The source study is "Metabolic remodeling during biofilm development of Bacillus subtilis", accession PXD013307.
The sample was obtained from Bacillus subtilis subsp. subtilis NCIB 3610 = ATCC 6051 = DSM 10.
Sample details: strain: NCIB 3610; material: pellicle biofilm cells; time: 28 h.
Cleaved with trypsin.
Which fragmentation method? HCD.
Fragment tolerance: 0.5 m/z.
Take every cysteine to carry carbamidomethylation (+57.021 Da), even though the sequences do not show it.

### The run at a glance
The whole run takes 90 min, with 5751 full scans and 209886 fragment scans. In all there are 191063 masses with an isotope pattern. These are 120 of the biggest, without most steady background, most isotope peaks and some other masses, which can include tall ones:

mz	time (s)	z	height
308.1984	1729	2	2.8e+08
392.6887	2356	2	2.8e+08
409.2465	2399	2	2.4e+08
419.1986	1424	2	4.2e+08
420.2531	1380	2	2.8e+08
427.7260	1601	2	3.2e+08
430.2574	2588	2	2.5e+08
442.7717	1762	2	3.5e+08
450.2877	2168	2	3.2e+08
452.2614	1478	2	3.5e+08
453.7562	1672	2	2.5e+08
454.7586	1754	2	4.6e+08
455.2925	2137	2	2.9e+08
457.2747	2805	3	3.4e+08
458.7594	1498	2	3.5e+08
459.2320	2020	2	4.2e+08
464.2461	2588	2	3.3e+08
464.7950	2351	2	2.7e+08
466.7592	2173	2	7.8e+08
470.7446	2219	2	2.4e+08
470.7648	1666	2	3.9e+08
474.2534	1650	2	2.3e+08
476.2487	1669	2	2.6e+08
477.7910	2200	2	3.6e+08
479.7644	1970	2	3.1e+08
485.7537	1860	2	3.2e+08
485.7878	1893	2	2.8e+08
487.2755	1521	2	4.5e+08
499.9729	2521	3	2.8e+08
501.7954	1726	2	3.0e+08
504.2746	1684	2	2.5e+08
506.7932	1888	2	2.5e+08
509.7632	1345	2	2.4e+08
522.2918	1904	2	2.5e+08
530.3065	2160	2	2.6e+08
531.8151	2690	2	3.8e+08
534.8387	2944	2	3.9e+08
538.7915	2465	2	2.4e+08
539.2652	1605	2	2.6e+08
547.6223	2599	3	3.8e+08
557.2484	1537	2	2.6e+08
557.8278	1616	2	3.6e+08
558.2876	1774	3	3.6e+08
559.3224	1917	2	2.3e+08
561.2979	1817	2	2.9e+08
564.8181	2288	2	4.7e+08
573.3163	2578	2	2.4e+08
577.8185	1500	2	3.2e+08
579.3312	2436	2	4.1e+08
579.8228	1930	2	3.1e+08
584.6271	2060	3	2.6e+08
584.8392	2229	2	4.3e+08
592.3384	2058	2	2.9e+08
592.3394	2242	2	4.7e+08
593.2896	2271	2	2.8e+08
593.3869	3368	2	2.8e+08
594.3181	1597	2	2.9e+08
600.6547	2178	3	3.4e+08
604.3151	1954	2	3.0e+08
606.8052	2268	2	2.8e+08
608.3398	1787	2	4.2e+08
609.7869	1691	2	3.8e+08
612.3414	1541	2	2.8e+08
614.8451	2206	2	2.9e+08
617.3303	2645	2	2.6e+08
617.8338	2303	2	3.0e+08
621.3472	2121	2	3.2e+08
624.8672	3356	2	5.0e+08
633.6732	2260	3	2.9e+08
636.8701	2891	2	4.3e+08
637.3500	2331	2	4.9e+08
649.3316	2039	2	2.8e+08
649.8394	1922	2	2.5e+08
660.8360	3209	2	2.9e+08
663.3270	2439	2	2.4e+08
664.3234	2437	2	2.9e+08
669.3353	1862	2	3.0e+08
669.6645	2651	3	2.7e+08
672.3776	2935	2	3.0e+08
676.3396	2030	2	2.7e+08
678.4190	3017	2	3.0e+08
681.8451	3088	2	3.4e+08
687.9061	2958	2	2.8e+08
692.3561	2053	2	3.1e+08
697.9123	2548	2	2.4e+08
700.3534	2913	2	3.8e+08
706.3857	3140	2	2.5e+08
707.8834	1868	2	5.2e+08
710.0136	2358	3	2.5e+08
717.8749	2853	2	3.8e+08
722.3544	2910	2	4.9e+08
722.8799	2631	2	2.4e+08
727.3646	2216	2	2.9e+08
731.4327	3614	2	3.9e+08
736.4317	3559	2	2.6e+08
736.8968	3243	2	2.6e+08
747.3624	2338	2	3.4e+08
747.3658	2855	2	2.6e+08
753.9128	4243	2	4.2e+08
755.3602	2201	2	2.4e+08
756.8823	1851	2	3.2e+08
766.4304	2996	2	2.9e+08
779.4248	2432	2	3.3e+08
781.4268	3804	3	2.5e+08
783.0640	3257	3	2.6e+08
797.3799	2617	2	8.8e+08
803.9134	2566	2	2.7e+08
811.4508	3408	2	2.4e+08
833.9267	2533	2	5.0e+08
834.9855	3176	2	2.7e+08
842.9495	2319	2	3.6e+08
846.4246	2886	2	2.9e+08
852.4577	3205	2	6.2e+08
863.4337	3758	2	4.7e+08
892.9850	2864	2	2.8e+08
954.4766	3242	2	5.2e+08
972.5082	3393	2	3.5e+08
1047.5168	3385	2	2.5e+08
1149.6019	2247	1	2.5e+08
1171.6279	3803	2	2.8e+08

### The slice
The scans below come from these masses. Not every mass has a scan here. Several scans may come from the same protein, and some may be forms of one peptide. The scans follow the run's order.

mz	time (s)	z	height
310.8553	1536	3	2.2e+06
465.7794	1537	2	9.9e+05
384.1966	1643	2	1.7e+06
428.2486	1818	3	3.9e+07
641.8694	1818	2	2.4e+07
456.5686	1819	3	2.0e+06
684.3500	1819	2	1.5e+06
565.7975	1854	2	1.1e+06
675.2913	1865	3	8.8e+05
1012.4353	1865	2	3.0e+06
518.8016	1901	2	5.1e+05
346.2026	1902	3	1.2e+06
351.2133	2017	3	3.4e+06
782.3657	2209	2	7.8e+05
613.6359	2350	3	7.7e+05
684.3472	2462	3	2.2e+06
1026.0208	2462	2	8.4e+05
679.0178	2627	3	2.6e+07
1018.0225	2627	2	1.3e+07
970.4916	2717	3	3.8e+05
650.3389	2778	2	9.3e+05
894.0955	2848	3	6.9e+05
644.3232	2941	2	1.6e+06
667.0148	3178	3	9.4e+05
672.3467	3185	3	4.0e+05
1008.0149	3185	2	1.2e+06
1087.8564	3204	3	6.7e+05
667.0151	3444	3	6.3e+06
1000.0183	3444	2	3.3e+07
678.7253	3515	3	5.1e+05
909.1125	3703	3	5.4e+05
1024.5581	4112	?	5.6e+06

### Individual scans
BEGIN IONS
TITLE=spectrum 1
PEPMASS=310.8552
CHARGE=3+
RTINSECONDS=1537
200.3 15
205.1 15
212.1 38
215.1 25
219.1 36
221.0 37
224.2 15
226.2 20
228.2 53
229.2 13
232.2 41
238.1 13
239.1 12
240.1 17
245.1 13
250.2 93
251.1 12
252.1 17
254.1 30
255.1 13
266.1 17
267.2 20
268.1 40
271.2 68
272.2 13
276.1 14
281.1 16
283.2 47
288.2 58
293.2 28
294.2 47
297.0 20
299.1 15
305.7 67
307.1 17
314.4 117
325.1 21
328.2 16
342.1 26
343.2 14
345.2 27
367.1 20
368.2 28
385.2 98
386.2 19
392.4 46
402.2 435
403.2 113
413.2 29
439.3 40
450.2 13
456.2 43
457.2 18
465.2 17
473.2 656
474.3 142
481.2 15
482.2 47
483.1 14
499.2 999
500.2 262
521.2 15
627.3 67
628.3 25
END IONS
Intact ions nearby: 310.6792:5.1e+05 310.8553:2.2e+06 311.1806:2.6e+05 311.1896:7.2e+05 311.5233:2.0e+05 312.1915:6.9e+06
Shortlist: {"FGVKPGLGR": 0.99}
From: Dihydrofolate synthase/folylpolyglutamate synthase (folC, Q05865)
Identified fragments:
  232.2 y2
  250.2 y5++
  314.4 y6++
  345.2 y3
  385.2 y4-NH3
  386.2 y4-NH3 isotope
  392.4 y8++
  402.2 y4
  403.2 y4 isotope
  499.2 y5
  500.2 y5 isotope
  627.3 y6
  628.3 y6 isotope

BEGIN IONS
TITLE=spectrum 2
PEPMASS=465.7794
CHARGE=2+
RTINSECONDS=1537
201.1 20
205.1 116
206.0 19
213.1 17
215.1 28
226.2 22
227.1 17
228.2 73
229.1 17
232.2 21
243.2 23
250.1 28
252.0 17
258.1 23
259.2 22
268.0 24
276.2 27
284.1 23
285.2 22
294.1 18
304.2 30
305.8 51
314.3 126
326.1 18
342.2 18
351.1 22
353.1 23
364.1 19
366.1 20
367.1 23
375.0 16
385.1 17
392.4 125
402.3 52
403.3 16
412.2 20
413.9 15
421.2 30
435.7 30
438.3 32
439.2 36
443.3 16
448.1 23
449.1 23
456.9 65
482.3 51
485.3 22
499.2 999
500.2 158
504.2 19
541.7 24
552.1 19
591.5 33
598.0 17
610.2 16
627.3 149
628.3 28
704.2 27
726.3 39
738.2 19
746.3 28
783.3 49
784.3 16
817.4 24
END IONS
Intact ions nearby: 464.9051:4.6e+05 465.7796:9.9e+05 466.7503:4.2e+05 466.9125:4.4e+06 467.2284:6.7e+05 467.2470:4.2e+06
Same neutral mass as scan 1, at another charge and at about the same time. Recurring here: scan 1's y2, y4, y5, y6, y6++ and y8++.
Shortlist: {"FGVKPGLGR": 0.99}
From: Dihydrofolate synthase/folylpolyglutamate synthase (folC, Q05865)
Identified fragments:
  205.1 b2
  215.1 y2-NH3
  232.2 y2
  276.2 a3
  304.2 b3
  314.3 y6++
  392.4 y8++
  402.3 y4
  403.3 y4 isotope
  482.3 y5-NH3
  499.2 y5
  500.2 y5 isotope
  627.3 y6
  628.3 y6 isotope
  726.3 y7
  783.3 y8
  784.3 y8 isotope

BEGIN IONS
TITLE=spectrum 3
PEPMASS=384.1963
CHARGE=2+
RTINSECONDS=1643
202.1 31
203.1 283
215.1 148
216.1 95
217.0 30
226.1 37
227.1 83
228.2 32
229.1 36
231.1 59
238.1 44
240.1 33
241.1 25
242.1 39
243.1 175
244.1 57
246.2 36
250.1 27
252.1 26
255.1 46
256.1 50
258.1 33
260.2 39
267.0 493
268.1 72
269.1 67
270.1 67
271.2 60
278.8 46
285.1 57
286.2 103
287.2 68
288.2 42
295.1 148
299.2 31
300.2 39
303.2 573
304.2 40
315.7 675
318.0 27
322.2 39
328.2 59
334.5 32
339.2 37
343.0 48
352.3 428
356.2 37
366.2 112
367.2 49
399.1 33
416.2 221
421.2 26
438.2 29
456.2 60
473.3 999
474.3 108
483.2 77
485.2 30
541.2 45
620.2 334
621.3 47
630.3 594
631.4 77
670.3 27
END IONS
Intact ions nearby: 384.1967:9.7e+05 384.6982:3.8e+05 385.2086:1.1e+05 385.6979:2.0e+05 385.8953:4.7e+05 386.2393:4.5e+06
Shortlist: {"M(ox)FGIGAR": 0.99}
From: Cell shape-determining protein MreB (mreB, Q01465)
Identified fragments:
  229.1 y2-NH3
  246.2 y2
  267.0 a2
  286.2 y3-NH3
  295.1 b2
  303.2 y3
  352.3 b3
  416.2 y4
  473.3 y5
  474.3 y5 isotope
  620.2 y6
  621.3 y6 isotope

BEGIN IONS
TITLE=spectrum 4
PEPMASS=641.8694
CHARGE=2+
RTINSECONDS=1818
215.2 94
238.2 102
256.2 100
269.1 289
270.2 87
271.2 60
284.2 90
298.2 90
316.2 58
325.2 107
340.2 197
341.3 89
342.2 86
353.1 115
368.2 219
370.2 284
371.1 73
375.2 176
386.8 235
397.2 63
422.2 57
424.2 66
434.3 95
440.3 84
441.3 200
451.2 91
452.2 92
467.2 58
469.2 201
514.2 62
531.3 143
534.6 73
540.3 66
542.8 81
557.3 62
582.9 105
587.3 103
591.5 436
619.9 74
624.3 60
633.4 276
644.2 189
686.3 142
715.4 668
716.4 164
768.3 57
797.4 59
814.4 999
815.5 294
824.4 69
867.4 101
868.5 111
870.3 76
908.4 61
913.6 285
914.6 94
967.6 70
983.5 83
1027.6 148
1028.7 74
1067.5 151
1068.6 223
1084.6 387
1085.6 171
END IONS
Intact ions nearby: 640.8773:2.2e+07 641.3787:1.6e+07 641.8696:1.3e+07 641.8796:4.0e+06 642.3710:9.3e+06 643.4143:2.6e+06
Shortlist: {"TPGNVVALRPMK": 0.99}
From: Cell shape-determining protein MreB (mreB, Q01465)
Identified fragments:
  238.2 b3-H2O
  256.2 b3
  353.1 b4-NH3
  370.2 b4
  371.1 b4 isotope
  375.2 y3
  441.3 a5
  451.2 b5-H2O
  452.2 b5-NH3
  469.2 b5
  531.3 y4
  540.3 a6
  542.8 y10++
  591.5 y11++
  644.2 y5
  715.4 y6
  716.4 y6 isotope
  797.4 y7-NH3
  814.4 y7
  815.5 y7 isotope
  908.4 b9
  913.6 y8
  914.6 y8 isotope
  1027.6 y9
  1028.7 y9 isotope
  1067.5 y10-NH3
  1084.6 y10
  1085.6 y10 isotope

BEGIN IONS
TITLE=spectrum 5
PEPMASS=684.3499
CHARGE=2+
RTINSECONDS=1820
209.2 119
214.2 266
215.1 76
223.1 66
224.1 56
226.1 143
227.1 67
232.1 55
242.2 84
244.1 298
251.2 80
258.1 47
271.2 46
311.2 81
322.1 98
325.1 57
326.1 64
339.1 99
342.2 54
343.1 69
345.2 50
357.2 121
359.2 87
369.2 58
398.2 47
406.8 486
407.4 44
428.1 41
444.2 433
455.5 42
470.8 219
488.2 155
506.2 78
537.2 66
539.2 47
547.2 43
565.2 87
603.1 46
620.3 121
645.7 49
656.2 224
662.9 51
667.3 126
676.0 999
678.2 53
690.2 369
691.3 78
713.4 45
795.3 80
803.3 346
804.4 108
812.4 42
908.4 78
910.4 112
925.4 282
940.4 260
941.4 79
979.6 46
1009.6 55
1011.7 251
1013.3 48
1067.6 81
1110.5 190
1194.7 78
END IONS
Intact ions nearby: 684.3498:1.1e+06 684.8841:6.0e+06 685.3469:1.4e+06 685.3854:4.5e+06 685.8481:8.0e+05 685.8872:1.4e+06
Shortlist: {"ENIAHISDEALR": 0.99}
From: Dihydrofolate synthase/folylpolyglutamate synthase (folC, Q05865)
Identified fragments:
  226.1 b2-H2O
  244.1 b2
  271.2 y2-NH3
  339.1 b3-H2O
  342.2 y3-NH3
  357.2 b3
  359.2 y3
  428.1 b4
  470.8 y8++
  488.2 y4
  506.2 y9++
  537.2 a5
  547.2 b5-H2O
  565.2 b5
  620.3 y11++
  678.2 b6
  690.2 y6
  691.3 y6 isotope
  803.3 y7
  804.4 y7 isotope
  940.4 y8
  941.4 y8 isotope

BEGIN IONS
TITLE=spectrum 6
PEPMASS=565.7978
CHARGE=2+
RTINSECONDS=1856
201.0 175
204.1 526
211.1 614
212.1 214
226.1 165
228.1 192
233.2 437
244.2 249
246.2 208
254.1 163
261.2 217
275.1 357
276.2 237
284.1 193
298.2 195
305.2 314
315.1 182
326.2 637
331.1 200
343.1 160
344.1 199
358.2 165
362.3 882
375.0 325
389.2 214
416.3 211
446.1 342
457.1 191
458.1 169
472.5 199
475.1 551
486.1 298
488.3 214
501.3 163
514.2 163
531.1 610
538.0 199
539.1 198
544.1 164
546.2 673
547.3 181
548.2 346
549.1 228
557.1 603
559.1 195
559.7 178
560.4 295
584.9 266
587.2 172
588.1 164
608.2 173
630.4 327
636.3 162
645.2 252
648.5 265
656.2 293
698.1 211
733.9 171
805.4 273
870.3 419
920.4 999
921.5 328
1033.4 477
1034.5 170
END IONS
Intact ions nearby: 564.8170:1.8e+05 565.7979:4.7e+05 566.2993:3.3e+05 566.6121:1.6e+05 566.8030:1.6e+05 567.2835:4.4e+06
Shortlist: {"PLDCVAIGTGK": 0.99}
From: Cell shape-determining protein MreB (mreB, Q01465)
Identified fragments:
  204.1 y2
  211.1 b2
  298.2 a3
  305.2 y3
  326.2 b3
  344.1 y4-H2O
  362.3 y4
  475.1 y5
  486.1 b4
  546.2 y6
  547.3 y6 isotope
  557.1 precursor-H2O++
  645.2 y7
  656.2 b6
  805.4 y8
  920.4 y9
  921.5 y9 isotope
  1033.4 y10
  1034.5 y10 isotope

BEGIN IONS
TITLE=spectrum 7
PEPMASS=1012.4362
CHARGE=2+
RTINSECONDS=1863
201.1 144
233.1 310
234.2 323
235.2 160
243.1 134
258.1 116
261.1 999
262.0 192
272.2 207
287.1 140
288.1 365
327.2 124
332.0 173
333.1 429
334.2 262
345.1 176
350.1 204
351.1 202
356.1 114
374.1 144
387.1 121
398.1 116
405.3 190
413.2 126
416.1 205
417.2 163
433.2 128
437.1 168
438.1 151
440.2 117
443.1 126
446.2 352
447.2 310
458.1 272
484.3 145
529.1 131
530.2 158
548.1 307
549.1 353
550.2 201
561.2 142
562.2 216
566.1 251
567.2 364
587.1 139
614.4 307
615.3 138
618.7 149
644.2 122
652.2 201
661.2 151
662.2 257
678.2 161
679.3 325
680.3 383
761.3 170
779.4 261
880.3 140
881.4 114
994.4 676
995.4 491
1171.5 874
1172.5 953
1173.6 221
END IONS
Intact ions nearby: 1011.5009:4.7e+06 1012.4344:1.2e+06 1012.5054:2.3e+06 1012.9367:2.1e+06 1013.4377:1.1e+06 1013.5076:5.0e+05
Shortlist: {"MEIGSAEAPEESDNM(ox)EIR": 0.90}
From: Cell shape-determining protein MreB (mreB, Q01465)
Identified fragments:
  233.1 a2
  243.1 b2-H2O
  261.1 b2
  288.1 y2
  356.1 b3-H2O
  374.1 b3
  413.2 b4-H2O
  661.2 y5-NH3
  678.2 y5
  761.3 a8
  880.3 y7

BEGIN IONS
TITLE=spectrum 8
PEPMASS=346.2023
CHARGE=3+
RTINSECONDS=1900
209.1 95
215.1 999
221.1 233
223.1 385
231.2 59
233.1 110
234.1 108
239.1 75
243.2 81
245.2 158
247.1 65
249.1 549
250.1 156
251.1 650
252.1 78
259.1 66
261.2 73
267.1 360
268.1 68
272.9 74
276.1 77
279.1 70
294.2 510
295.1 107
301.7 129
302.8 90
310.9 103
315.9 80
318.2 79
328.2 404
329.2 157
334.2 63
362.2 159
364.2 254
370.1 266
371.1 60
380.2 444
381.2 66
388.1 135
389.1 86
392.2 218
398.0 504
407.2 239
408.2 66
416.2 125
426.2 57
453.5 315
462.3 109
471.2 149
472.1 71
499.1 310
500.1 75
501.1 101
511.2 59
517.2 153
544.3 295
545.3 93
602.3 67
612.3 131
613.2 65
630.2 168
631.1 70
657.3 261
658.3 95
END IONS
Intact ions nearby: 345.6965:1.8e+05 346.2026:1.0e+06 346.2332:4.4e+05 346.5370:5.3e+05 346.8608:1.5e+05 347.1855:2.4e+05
Shortlist: {"LEHIHLFK": 0.99}
From: Cell shape-determining protein MreB (mreB, Q01465)
Identified fragments:
  215.1 a2
  243.2 b2
  247.1 b4++
  276.1 y2-H2O
  294.2 y2
  362.2 b3-H2O
  380.2 b3
  381.2 b3 isotope
  398.0 y6++
  407.2 y3
  408.2 y3 isotope
  462.3 y7++
  544.3 y4
  545.3 y4 isotope
  630.2 b5
  631.1 b5 isotope
  657.3 y5
  658.3 y5 isotope

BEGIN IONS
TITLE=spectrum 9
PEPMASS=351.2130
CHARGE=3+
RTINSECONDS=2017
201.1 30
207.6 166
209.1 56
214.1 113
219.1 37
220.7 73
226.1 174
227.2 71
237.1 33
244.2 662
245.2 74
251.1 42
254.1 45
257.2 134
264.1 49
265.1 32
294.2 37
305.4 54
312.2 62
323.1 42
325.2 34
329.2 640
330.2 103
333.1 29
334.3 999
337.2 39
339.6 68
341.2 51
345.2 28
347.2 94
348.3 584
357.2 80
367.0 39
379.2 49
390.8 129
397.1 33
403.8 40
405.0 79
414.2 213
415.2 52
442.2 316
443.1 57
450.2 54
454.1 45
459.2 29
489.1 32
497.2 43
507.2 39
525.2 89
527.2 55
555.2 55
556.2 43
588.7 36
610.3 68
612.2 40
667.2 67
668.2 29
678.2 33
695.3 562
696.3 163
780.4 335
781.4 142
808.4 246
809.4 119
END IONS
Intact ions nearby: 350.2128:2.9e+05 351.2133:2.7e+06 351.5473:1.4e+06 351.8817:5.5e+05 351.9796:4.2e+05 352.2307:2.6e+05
Shortlist: {"GRDLLT(-h2o)GLPK": 0.90}
From: Cell shape-determining protein MreB (mreB, Q01465)
Identified fragments:
  207.6 y4++
  214.1 b2
  226.1 y2-H2O
  244.2 y2
  329.2 b3
  348.3 b7++
  357.2 y3
  414.2 y4 or a4
  442.2 b4
  443.1 b4 isotope
  497.2 y5
  555.2 b5
  610.3 y6
  695.3 b7
  696.3 b7 isotope
  808.4 b8
  809.4 b8 isotope

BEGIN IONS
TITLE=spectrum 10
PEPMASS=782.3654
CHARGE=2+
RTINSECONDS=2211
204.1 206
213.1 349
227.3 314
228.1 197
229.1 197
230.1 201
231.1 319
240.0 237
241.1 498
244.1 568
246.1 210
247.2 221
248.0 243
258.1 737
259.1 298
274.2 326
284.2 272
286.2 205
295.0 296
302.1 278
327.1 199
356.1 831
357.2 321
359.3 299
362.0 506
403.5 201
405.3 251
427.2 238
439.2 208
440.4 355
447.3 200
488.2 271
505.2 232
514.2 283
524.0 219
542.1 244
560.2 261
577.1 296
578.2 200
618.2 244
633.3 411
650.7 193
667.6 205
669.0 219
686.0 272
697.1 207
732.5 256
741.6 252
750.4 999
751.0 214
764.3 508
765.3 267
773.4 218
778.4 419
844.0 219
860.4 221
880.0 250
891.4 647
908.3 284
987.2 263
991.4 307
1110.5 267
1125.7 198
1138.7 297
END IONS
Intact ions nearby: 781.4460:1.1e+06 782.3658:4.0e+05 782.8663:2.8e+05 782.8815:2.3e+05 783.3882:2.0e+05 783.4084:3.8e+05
Shortlist: {"EEDADIICLQETK": 0.99}
From: Exodeoxyribonuclease (exoA, P37454)
Identified fragments:
  230.1 y2-H2O
  231.1 a2
  241.1 b2-H2O
  248.0 y2
  356.1 b3-H2O
  359.3 y3-H2O
  427.2 b4-H2O
  488.2 y4-NH3
  505.2 y4
  542.1 b5-H2O
  560.2 b5
  618.2 y5
  773.4 precursor-H2O++
  778.4 y6
  891.4 y7

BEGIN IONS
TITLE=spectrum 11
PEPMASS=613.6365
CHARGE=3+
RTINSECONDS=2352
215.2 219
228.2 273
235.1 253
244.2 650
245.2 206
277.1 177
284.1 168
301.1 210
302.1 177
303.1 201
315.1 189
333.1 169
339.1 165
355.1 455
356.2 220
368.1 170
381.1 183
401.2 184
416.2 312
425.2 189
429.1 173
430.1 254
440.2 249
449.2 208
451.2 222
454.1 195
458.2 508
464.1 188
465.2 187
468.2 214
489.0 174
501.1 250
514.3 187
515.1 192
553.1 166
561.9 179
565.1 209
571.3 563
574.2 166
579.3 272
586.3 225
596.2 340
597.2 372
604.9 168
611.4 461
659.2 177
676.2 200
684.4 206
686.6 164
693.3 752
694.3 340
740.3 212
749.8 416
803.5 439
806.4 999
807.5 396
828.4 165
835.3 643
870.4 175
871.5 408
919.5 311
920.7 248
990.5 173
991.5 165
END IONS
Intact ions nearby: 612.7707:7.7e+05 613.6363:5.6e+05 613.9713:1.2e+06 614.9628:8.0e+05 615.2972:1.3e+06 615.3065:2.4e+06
Shortlist: {"VAGDEM(ox)DDAIINYIRK": 0.99}
From: Cell shape-determining protein MreB (mreB, Q01465)
Identified fragments:
  303.1 y2
  315.1 a4
  416.2 y3
  425.2 b8++
  579.3 y4
  684.4 y11++
  693.3 y5
  694.3 y5 isotope
  806.4 y6
  807.5 y6 isotope
  835.3 y14++
  870.4 y15++
  919.5 y7
  990.5 y8

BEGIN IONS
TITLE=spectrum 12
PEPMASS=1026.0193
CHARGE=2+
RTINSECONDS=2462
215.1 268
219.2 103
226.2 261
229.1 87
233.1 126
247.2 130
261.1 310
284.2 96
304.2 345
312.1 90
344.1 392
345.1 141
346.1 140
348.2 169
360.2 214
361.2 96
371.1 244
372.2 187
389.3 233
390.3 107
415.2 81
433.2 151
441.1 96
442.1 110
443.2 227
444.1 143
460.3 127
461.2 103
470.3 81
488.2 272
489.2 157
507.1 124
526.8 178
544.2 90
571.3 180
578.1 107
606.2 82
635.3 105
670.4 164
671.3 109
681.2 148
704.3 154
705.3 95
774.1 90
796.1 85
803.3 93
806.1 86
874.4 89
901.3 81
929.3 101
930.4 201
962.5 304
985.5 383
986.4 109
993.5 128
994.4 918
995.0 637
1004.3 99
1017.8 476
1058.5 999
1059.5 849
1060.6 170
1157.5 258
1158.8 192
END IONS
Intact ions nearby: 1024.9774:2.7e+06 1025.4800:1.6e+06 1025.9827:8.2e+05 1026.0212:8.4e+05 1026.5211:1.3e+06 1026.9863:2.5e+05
Shortlist: {"KPYVM(ox)VCVPSGITAVEER": 0.99}
From: Cell shape-determining protein MreB (mreB, Q01465)
Identified fragments:
  226.2 b2
  304.2 y2
  371.1 b3-H2O
  389.3 b3
  433.2 y3
  460.3 a4
  470.3 b4-H2O
  488.2 b4
  635.3 b5
  704.3 y6
  874.4 y8
  993.5 b8
  1017.8 precursor-NH3++
  1058.5 y10
  1059.5 y10 isotope
  1157.5 y11

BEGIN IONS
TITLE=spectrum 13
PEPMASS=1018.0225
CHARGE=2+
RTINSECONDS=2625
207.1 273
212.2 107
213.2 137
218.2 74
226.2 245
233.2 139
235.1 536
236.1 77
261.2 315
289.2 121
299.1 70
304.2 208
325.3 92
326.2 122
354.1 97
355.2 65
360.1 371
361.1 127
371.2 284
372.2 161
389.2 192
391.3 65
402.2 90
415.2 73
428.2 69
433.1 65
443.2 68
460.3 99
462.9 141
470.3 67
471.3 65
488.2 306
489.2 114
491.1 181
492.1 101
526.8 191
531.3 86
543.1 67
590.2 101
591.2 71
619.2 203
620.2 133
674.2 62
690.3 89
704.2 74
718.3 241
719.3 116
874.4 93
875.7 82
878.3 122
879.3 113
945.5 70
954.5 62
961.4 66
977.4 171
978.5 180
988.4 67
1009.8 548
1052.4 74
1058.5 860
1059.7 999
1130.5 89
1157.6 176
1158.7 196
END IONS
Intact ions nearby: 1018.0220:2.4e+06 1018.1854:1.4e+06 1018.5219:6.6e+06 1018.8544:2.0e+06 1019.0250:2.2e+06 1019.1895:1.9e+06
Against scan 12, the neutral mass is about 15.99 Da lighter. Shared peaks include that scan's b3, b4, y2, y3, y6, y8, y10 and y11. Moved by the same mass: scan 12's b5 to 619.2, b8 to 977.4.
Shortlist: {"KPYVMVCVPSGITAVEER": 0.99}
From: Cell shape-determining protein MreB (mreB, Q01465)
Identified fragments:
  226.2 b2
  304.2 y2
  371.2 b3-H2O
  389.2 b3
  415.2 y3-H2O
  433.1 y3
  460.3 a4
  470.3 b4-H2O
  488.2 b4
  489.2 b4 isotope
  619.2 b5
  690.3 a6
  704.2 y6
  718.3 b6
  719.3 b6 isotope
  874.4 y8
  878.3 b7
  961.4 y9
  977.4 b8
  1009.8 precursor-NH3++
  1058.5 y10
  1157.6 y11

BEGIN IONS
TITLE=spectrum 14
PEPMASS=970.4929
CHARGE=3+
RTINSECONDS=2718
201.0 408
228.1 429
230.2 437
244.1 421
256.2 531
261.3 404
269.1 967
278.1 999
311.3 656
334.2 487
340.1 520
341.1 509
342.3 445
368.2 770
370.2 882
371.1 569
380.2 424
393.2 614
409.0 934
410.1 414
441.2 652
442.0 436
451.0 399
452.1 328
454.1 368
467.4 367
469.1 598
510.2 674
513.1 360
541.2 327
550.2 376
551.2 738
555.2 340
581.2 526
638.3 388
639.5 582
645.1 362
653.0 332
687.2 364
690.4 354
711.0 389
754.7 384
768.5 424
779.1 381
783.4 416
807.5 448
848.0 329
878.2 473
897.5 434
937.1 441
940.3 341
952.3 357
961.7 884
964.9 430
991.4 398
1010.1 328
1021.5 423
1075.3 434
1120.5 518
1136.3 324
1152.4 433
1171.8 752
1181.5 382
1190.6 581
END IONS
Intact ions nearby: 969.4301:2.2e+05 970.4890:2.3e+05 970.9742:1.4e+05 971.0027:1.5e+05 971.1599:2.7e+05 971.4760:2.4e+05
Relative to scan 4, the neutral mass is about 1626.73 Da heavier. The peaks in common include that scan's b3, b4 and b5.
Shortlist: {"TPGNVVALRPMKDGVIADYETTATMMK": 0.99}
From: Cell shape-determining protein MreB (mreB, Q01465)
Identified fragments:
  228.1 a3
  256.2 b3
  278.1 y2
  370.2 b4
  409.0 y3
  469.1 b5
  510.2 y4
  581.2 y5
  639.5 b7
  690.4 b13++
  768.5 b15++
  783.4 y7
  1075.3 y9
  1136.3 y20++
  1171.8 y21++
  1190.6 y10

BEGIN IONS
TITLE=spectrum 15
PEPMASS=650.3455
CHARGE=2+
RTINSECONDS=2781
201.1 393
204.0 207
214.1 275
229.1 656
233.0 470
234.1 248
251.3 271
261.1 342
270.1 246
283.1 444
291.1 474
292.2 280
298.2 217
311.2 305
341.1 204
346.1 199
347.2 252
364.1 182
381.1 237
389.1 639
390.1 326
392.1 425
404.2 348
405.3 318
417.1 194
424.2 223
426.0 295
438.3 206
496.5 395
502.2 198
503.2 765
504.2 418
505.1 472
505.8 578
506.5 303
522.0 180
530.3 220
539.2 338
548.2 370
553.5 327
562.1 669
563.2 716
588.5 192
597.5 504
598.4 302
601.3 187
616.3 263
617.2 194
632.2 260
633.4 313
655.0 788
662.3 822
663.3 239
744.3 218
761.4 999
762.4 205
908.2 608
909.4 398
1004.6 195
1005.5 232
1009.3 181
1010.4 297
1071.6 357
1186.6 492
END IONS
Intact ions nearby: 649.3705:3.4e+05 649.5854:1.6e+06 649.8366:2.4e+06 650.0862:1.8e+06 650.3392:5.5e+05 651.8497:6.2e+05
Shortlist: {"IDYFVVSESLK": 0.99}
From: Exodeoxyribonuclease (exoA, P37454)
Identified fragments:
  201.1 a2
  229.1 b2
  347.2 y3
  364.1 a3
  381.1 y7++
  392.1 b3
  539.2 b4
  563.2 y5
  662.3 y6
  663.3 y6 isotope
  744.3 y7-NH3
  761.4 y7
  762.4 y7 isotope
  908.2 y8
  909.4 y8 isotope
  1071.6 y9
  1186.6 y10

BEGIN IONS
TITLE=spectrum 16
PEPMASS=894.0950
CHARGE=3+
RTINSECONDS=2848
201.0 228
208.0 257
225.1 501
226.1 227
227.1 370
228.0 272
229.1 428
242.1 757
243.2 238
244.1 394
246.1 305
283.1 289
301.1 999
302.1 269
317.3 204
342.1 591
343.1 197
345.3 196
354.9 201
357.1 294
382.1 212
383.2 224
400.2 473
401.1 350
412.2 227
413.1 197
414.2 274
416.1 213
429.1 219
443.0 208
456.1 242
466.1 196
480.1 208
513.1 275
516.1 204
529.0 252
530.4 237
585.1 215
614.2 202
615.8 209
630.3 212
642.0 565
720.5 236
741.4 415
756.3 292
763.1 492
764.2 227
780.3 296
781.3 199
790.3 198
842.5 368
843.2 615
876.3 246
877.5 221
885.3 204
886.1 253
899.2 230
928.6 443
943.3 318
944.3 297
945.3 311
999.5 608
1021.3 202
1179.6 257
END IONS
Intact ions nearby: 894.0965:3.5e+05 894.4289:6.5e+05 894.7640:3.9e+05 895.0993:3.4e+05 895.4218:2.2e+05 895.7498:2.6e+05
Shortlist: {"IQDGQVDLQPEDYHVYWNYAVK": 0.99}
From: Exodeoxyribonuclease (exoA, P37454)
Identified fragments:
  225.1 b2-NH3
  229.1 y2-NH3
  242.1 b2
  246.1 y2
  317.3 y3
  357.1 b3
  414.2 b4
  480.1 y4
  720.5 y11-H2O++
  756.3 b7
  780.3 y6
  842.5 y13++
  943.3 y7
  1179.6 y9

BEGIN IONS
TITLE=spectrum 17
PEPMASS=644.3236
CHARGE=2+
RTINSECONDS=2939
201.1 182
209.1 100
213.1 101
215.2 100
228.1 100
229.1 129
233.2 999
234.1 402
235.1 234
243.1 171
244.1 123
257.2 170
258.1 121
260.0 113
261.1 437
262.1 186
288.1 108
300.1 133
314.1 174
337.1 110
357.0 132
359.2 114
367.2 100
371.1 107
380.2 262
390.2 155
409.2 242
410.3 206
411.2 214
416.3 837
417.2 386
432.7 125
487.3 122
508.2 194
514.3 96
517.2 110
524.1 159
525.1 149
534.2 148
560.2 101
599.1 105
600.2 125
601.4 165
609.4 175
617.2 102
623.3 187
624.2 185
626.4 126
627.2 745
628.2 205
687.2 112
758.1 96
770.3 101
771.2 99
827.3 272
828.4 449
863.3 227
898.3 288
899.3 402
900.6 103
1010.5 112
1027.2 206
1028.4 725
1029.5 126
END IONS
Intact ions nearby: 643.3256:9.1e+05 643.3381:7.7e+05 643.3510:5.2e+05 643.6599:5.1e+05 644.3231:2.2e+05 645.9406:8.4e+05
Shortlist: {"FLEAGFVDSFR": 0.99}
From: Exodeoxyribonuclease (exoA, P37454)
Identified fragments:
  233.2 a2
  243.1 b2-H2O
  261.1 b2
  390.2 b3
  409.2 y3
  514.3 y9++
  524.1 y4
  623.3 y5
  770.3 y6
  827.3 y7
  898.3 y8

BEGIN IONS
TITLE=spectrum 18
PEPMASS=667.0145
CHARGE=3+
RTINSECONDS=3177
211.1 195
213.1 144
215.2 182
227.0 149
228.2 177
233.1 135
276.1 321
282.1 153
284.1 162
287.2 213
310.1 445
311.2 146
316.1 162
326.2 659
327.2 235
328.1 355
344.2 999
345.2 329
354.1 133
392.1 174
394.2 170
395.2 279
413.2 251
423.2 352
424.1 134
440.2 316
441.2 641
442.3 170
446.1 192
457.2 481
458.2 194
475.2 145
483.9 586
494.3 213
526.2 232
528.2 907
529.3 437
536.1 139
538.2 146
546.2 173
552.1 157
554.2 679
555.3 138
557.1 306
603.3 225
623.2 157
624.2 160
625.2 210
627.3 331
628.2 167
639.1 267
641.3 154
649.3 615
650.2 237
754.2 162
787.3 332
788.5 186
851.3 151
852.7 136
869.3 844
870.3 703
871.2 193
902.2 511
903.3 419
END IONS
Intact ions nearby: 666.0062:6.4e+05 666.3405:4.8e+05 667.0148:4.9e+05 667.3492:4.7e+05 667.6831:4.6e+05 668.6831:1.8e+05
Shortlist: {"MPVLIAEDPLDCVAIGTGK": 0.90}
From: Cell shape-determining protein MreB (mreB, Q01465)
Identified fragments:
  211.1 b2-H2O
  328.1 b3
  423.2 b4-H2O
  424.1 b4-H2O isotope
  441.2 b4
  442.3 b4 isotope
  475.2 y5
  483.9 b9++
  546.2 y6
  554.2 b5
  555.3 b5 isotope
  623.2 y12++
  625.2 b6
  851.3 b8-H2O
  869.3 b8

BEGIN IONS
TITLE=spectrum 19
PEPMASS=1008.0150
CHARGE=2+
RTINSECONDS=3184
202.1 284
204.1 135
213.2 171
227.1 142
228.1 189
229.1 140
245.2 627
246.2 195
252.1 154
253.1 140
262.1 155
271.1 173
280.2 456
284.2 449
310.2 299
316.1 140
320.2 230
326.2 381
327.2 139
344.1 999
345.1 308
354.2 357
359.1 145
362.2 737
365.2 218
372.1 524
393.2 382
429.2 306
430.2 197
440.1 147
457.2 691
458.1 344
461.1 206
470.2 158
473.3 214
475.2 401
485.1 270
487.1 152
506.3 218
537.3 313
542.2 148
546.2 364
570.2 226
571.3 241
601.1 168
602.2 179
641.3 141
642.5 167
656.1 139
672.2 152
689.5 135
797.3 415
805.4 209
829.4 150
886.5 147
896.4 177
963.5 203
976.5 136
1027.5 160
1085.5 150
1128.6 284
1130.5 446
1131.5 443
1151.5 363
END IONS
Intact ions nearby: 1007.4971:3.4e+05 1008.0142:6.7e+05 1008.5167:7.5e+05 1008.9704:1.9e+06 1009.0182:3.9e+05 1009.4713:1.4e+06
Against scan 18, this peptide measures about 15.99 Da heavier. The peaks in common include scan 18's y5 and y6. Shifted by that mass: that scan's b3 to 344.1, b4 to 457.2, b5 to 570.2, b6 to 641.3.
Shortlist: {"M(ox)PVLIAEDPLDCVAIGTGK": 0.99}
From: Cell shape-determining protein MreB (mreB, Q01465)
Identified fragments:
  204.1 y2
  227.1 b2-H2O
  245.2 b2
  316.1 a3
  344.1 b3
  362.2 y4
  429.2 a4
  457.2 b4
  475.2 y5
  542.2 a5
  546.2 y6
  570.2 b5
  641.3 b6
  805.4 y8
  1130.5 y11

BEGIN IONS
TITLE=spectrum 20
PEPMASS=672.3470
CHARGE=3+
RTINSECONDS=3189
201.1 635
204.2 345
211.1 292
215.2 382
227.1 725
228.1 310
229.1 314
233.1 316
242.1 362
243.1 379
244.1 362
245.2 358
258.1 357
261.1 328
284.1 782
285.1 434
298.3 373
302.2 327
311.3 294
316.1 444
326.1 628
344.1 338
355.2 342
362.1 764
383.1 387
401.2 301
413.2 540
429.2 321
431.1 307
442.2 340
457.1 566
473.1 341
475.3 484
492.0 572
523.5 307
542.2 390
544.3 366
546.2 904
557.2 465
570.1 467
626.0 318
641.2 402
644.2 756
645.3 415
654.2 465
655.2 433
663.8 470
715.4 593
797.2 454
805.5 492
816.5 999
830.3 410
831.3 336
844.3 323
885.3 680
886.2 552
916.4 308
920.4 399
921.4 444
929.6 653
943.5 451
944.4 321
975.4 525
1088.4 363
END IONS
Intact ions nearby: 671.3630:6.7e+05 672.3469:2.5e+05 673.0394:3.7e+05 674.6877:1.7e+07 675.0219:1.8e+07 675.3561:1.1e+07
Same neutral mass as scan 19, at another charge and at about the same time. The peaks in common include scan 19's b4, b5, b6, y2, y4, y5, y6 and y8.
Shortlist: {"M(ox)PVLIAEDPLDCVAIGTGK": 0.99}
From: Cell shape-determining protein MreB (mreB, Q01465)
Identified fragments:
  204.2 y2
  316.1 a3
  344.1 b3
  362.1 y4
  457.1 b4
  475.3 y5
  546.2 y6
  570.1 b5
  641.2 b6
  805.5 y8
  885.3 b8
  920.4 y9

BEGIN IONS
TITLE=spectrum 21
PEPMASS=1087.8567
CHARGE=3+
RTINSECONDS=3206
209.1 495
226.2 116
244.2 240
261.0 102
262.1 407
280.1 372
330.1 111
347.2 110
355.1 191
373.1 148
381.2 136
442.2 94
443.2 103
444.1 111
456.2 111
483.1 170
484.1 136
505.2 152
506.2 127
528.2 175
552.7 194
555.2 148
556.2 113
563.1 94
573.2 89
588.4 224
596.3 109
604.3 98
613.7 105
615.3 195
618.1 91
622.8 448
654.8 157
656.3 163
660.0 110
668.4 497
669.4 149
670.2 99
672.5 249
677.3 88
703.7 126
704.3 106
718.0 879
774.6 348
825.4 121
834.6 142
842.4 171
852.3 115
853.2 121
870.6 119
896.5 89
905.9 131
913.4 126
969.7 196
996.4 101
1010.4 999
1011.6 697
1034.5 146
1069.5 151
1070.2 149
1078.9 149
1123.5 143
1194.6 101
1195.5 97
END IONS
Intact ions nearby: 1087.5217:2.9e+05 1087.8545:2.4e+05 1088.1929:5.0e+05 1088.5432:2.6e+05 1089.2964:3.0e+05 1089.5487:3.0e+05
Shortlist: {"HAAPFQSLHDACVIFNEEALPAGEQFSFK picked at isotope +1": 0.90, "HAAPFQSLHDACVIFN(deam)EEALPAGEQFSFK": 0.05}
Either deamidation, or the instrument picked a heavier isotope.
From: Dihydrofolate synthase/folylpolyglutamate synthase (folC, Q05865)
Identified fragments (first sequence):
  209.1 b2
  262.1 b3-H2O
  280.1 b3
  381.2 y3
  528.2 y4
  552.7 b10++
  588.4 b11++
  656.3 y5
  668.4 b12++
  718.0 b13++
  774.6 b14++
  825.4 y7-NH3
  842.4 y7
  913.4 y8
  969.7 b17++
  1010.4 y9
  1034.5 b18++ or y18-H2O++
  1069.5 b19++
  1123.5 y10
  1194.6 y11

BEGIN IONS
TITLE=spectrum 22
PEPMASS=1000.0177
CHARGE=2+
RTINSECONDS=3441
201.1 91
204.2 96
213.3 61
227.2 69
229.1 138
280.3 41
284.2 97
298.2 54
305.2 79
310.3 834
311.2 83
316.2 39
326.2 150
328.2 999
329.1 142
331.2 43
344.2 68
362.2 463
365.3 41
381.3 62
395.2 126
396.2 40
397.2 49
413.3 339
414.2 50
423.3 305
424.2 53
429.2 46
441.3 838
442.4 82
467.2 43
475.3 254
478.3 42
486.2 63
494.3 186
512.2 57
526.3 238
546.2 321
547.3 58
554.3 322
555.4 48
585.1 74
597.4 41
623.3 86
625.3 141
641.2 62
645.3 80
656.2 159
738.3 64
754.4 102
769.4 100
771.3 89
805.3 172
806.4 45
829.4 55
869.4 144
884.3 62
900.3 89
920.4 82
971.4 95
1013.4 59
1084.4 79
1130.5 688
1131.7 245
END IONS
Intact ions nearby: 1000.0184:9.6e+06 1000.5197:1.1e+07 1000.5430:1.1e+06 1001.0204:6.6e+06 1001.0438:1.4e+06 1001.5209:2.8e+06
The same neutral mass as scan 18, in a different charge state, but 4 min later. The peaks in common include that scan's b3, b4, b5, b6, b8, y5, y6 and y12++.
Shortlist: {"MPVLIAEDPLDCVAIGTGK": 0.99}
From: Cell shape-determining protein MreB (mreB, Q01465)
Identified fragments:
  201.1 a2
  204.2 y2
  229.1 b2
  305.2 y3
  310.3 b3-H2O
  328.2 b3
  344.2 y4-H2O
  362.2 y4
  413.3 a4
  423.3 b4-H2O
  441.3 b4
  442.4 b4 isotope
  475.3 y5
  526.3 a5
  546.2 y6
  547.3 y6 isotope
  554.3 b5
  555.4 b5 isotope
  597.4 a6
  623.3 y12++
  625.3 b6
  645.3 y7
  754.4 b7
  805.3 y8
  806.4 y8 isotope
  869.4 b8
  920.4 y9
  1130.5 y11
  1131.7 y11 isotope

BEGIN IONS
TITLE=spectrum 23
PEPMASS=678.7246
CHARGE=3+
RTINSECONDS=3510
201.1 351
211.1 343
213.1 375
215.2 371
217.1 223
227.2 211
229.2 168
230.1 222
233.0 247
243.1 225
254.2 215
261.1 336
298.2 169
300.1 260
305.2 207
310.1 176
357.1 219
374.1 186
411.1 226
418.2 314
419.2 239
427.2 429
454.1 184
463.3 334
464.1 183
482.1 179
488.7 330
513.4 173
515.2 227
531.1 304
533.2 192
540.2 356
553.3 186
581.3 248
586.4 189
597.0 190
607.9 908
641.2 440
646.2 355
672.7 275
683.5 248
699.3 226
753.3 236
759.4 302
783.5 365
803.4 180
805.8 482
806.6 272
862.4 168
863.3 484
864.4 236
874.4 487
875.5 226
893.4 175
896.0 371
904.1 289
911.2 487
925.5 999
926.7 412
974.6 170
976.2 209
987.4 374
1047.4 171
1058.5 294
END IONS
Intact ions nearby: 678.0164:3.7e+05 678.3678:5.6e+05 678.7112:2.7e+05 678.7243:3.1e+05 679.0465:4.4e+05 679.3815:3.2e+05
Shortlist: {"EGIPIVTAVTQPEALQVIR": 0.60, "anything else": 0.40}
From: Dihydrofolate synthase/folylpolyglutamate synthase (folC, Q05865), if the peptide is right
Identified fragments:
  300.1 b3
  463.3 y8++
  515.2 y4
  699.3 y6
  874.4 b17++
  925.5 y8

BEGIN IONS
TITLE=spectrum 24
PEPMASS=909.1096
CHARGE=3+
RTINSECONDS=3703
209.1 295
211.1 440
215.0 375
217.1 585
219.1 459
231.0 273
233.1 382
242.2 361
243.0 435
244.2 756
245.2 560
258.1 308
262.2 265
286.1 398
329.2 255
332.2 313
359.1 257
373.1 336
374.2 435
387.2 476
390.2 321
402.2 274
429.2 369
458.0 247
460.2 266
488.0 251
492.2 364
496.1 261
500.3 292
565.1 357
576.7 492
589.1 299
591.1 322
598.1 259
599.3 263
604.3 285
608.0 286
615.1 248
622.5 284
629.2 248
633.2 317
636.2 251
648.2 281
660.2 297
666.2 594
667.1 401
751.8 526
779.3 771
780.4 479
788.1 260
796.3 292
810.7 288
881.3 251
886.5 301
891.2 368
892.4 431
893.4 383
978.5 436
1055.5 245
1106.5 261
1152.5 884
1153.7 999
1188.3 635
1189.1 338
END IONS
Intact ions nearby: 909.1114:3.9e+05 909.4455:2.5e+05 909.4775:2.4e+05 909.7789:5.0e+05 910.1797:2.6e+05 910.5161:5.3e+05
Shortlist: {"SMLQEAGYTVGTFTSPYIITFNER": 0.99}
From: Dihydrofolate synthase/folylpolyglutamate synthase (folC, Q05865)
Identified fragments:
  219.1 b2
  332.2 b3
  359.1 b7++
  390.2 y6++
  460.2 b4
  565.1 y4
  589.1 b5
  648.2 y5-H2O
  660.2 b6
  666.2 y5
  779.3 y6
  780.4 y6 isotope
  892.4 y7
  1055.5 y8
  1152.5 y9

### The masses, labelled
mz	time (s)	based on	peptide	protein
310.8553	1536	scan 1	FGVKPGLGR	folC
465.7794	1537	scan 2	FGVKPGLGR	folC
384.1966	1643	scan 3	M(ox)FGIGAR	mreB
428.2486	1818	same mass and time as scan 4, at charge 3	TPGNVVALRPMK	mreB
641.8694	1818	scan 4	TPGNVVALRPMK	mreB
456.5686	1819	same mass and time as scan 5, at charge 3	ENIAHISDEALR	folC
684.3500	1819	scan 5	ENIAHISDEALR	folC
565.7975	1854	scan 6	PLDCVAIGTGK	mreB
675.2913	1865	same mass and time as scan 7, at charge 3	MEIGSAEAPEESDNM(ox)EIR	mreB
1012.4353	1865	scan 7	MEIGSAEAPEESDNM(ox)EIR	mreB
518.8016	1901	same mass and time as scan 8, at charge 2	LEHIHLFK	mreB
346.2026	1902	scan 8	LEHIHLFK	mreB
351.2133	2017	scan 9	GRDLLT(-h2o)GLPK	mreB
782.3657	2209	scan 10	EEDADIICLQETK	exoA
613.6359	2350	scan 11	VAGDEM(ox)DDAIINYIRK	mreB
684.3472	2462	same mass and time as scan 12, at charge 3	KPYVM(ox)VCVPSGITAVEER	mreB
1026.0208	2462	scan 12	KPYVM(ox)VCVPSGITAVEER	mreB
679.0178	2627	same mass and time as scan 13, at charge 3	KPYVMVCVPSGITAVEER	mreB
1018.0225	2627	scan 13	KPYVMVCVPSGITAVEER	mreB
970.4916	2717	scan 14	TPGNVVALRPMKDGVIADYETTATMMK	mreB
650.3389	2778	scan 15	IDYFVVSESLK	exoA
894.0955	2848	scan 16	IQDGQVDLQPEDYHVYWNYAVK	exoA
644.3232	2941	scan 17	FLEAGFVDSFR	exoA
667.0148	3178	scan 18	MPVLIAEDPLDCVAIGTGK	mreB
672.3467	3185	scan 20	M(ox)PVLIAEDPLDCVAIGTGK	mreB
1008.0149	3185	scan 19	M(ox)PVLIAEDPLDCVAIGTGK	mreB
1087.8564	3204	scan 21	HAAPFQSLHDACVIFNEEALPAGEQFSFK picked at isotope +1	folC
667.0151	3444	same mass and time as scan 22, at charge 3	MPVLIAEDPLDCVAIGTGK	mreB
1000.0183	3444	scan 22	MPVLIAEDPLDCVAIGTGK	mreB
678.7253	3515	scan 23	EGIPIVTAVTQPEALQVIR (uncertain)	folC, if the peptide is right
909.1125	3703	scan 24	SMLQEAGYTVGTFTSPYIITFNER	folC
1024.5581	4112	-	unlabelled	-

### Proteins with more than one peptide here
- Scans 1, 2, 5, 21 and 24: 4 peptides of Dihydrofolate synthase/folylpolyglutamate synthase (folC, Q05865). These scans cover residues 18-26, 61-84, 217-245 and 280-291 of its 430 residues. Scan 23 may belong here too.
- Scans 3, 4, 6, 7, 8, 9, 11, 12, 13, 14, 18, 19, 20 and 22: 10 peptides of Cell shape-determining protein MreB (mreB, Q01465). These scans cover residues 1-7, 58-84, 100-117, 182-197, 213-240, 306-324 and 326-333 of its 337 residues.
- Scans 10, 15, 16 and 17: 4 peptides of Exodeoxyribonuclease (exoA, P37454). These scans cover residues 26-60, 178-188 and 216-226 of its 252 residues.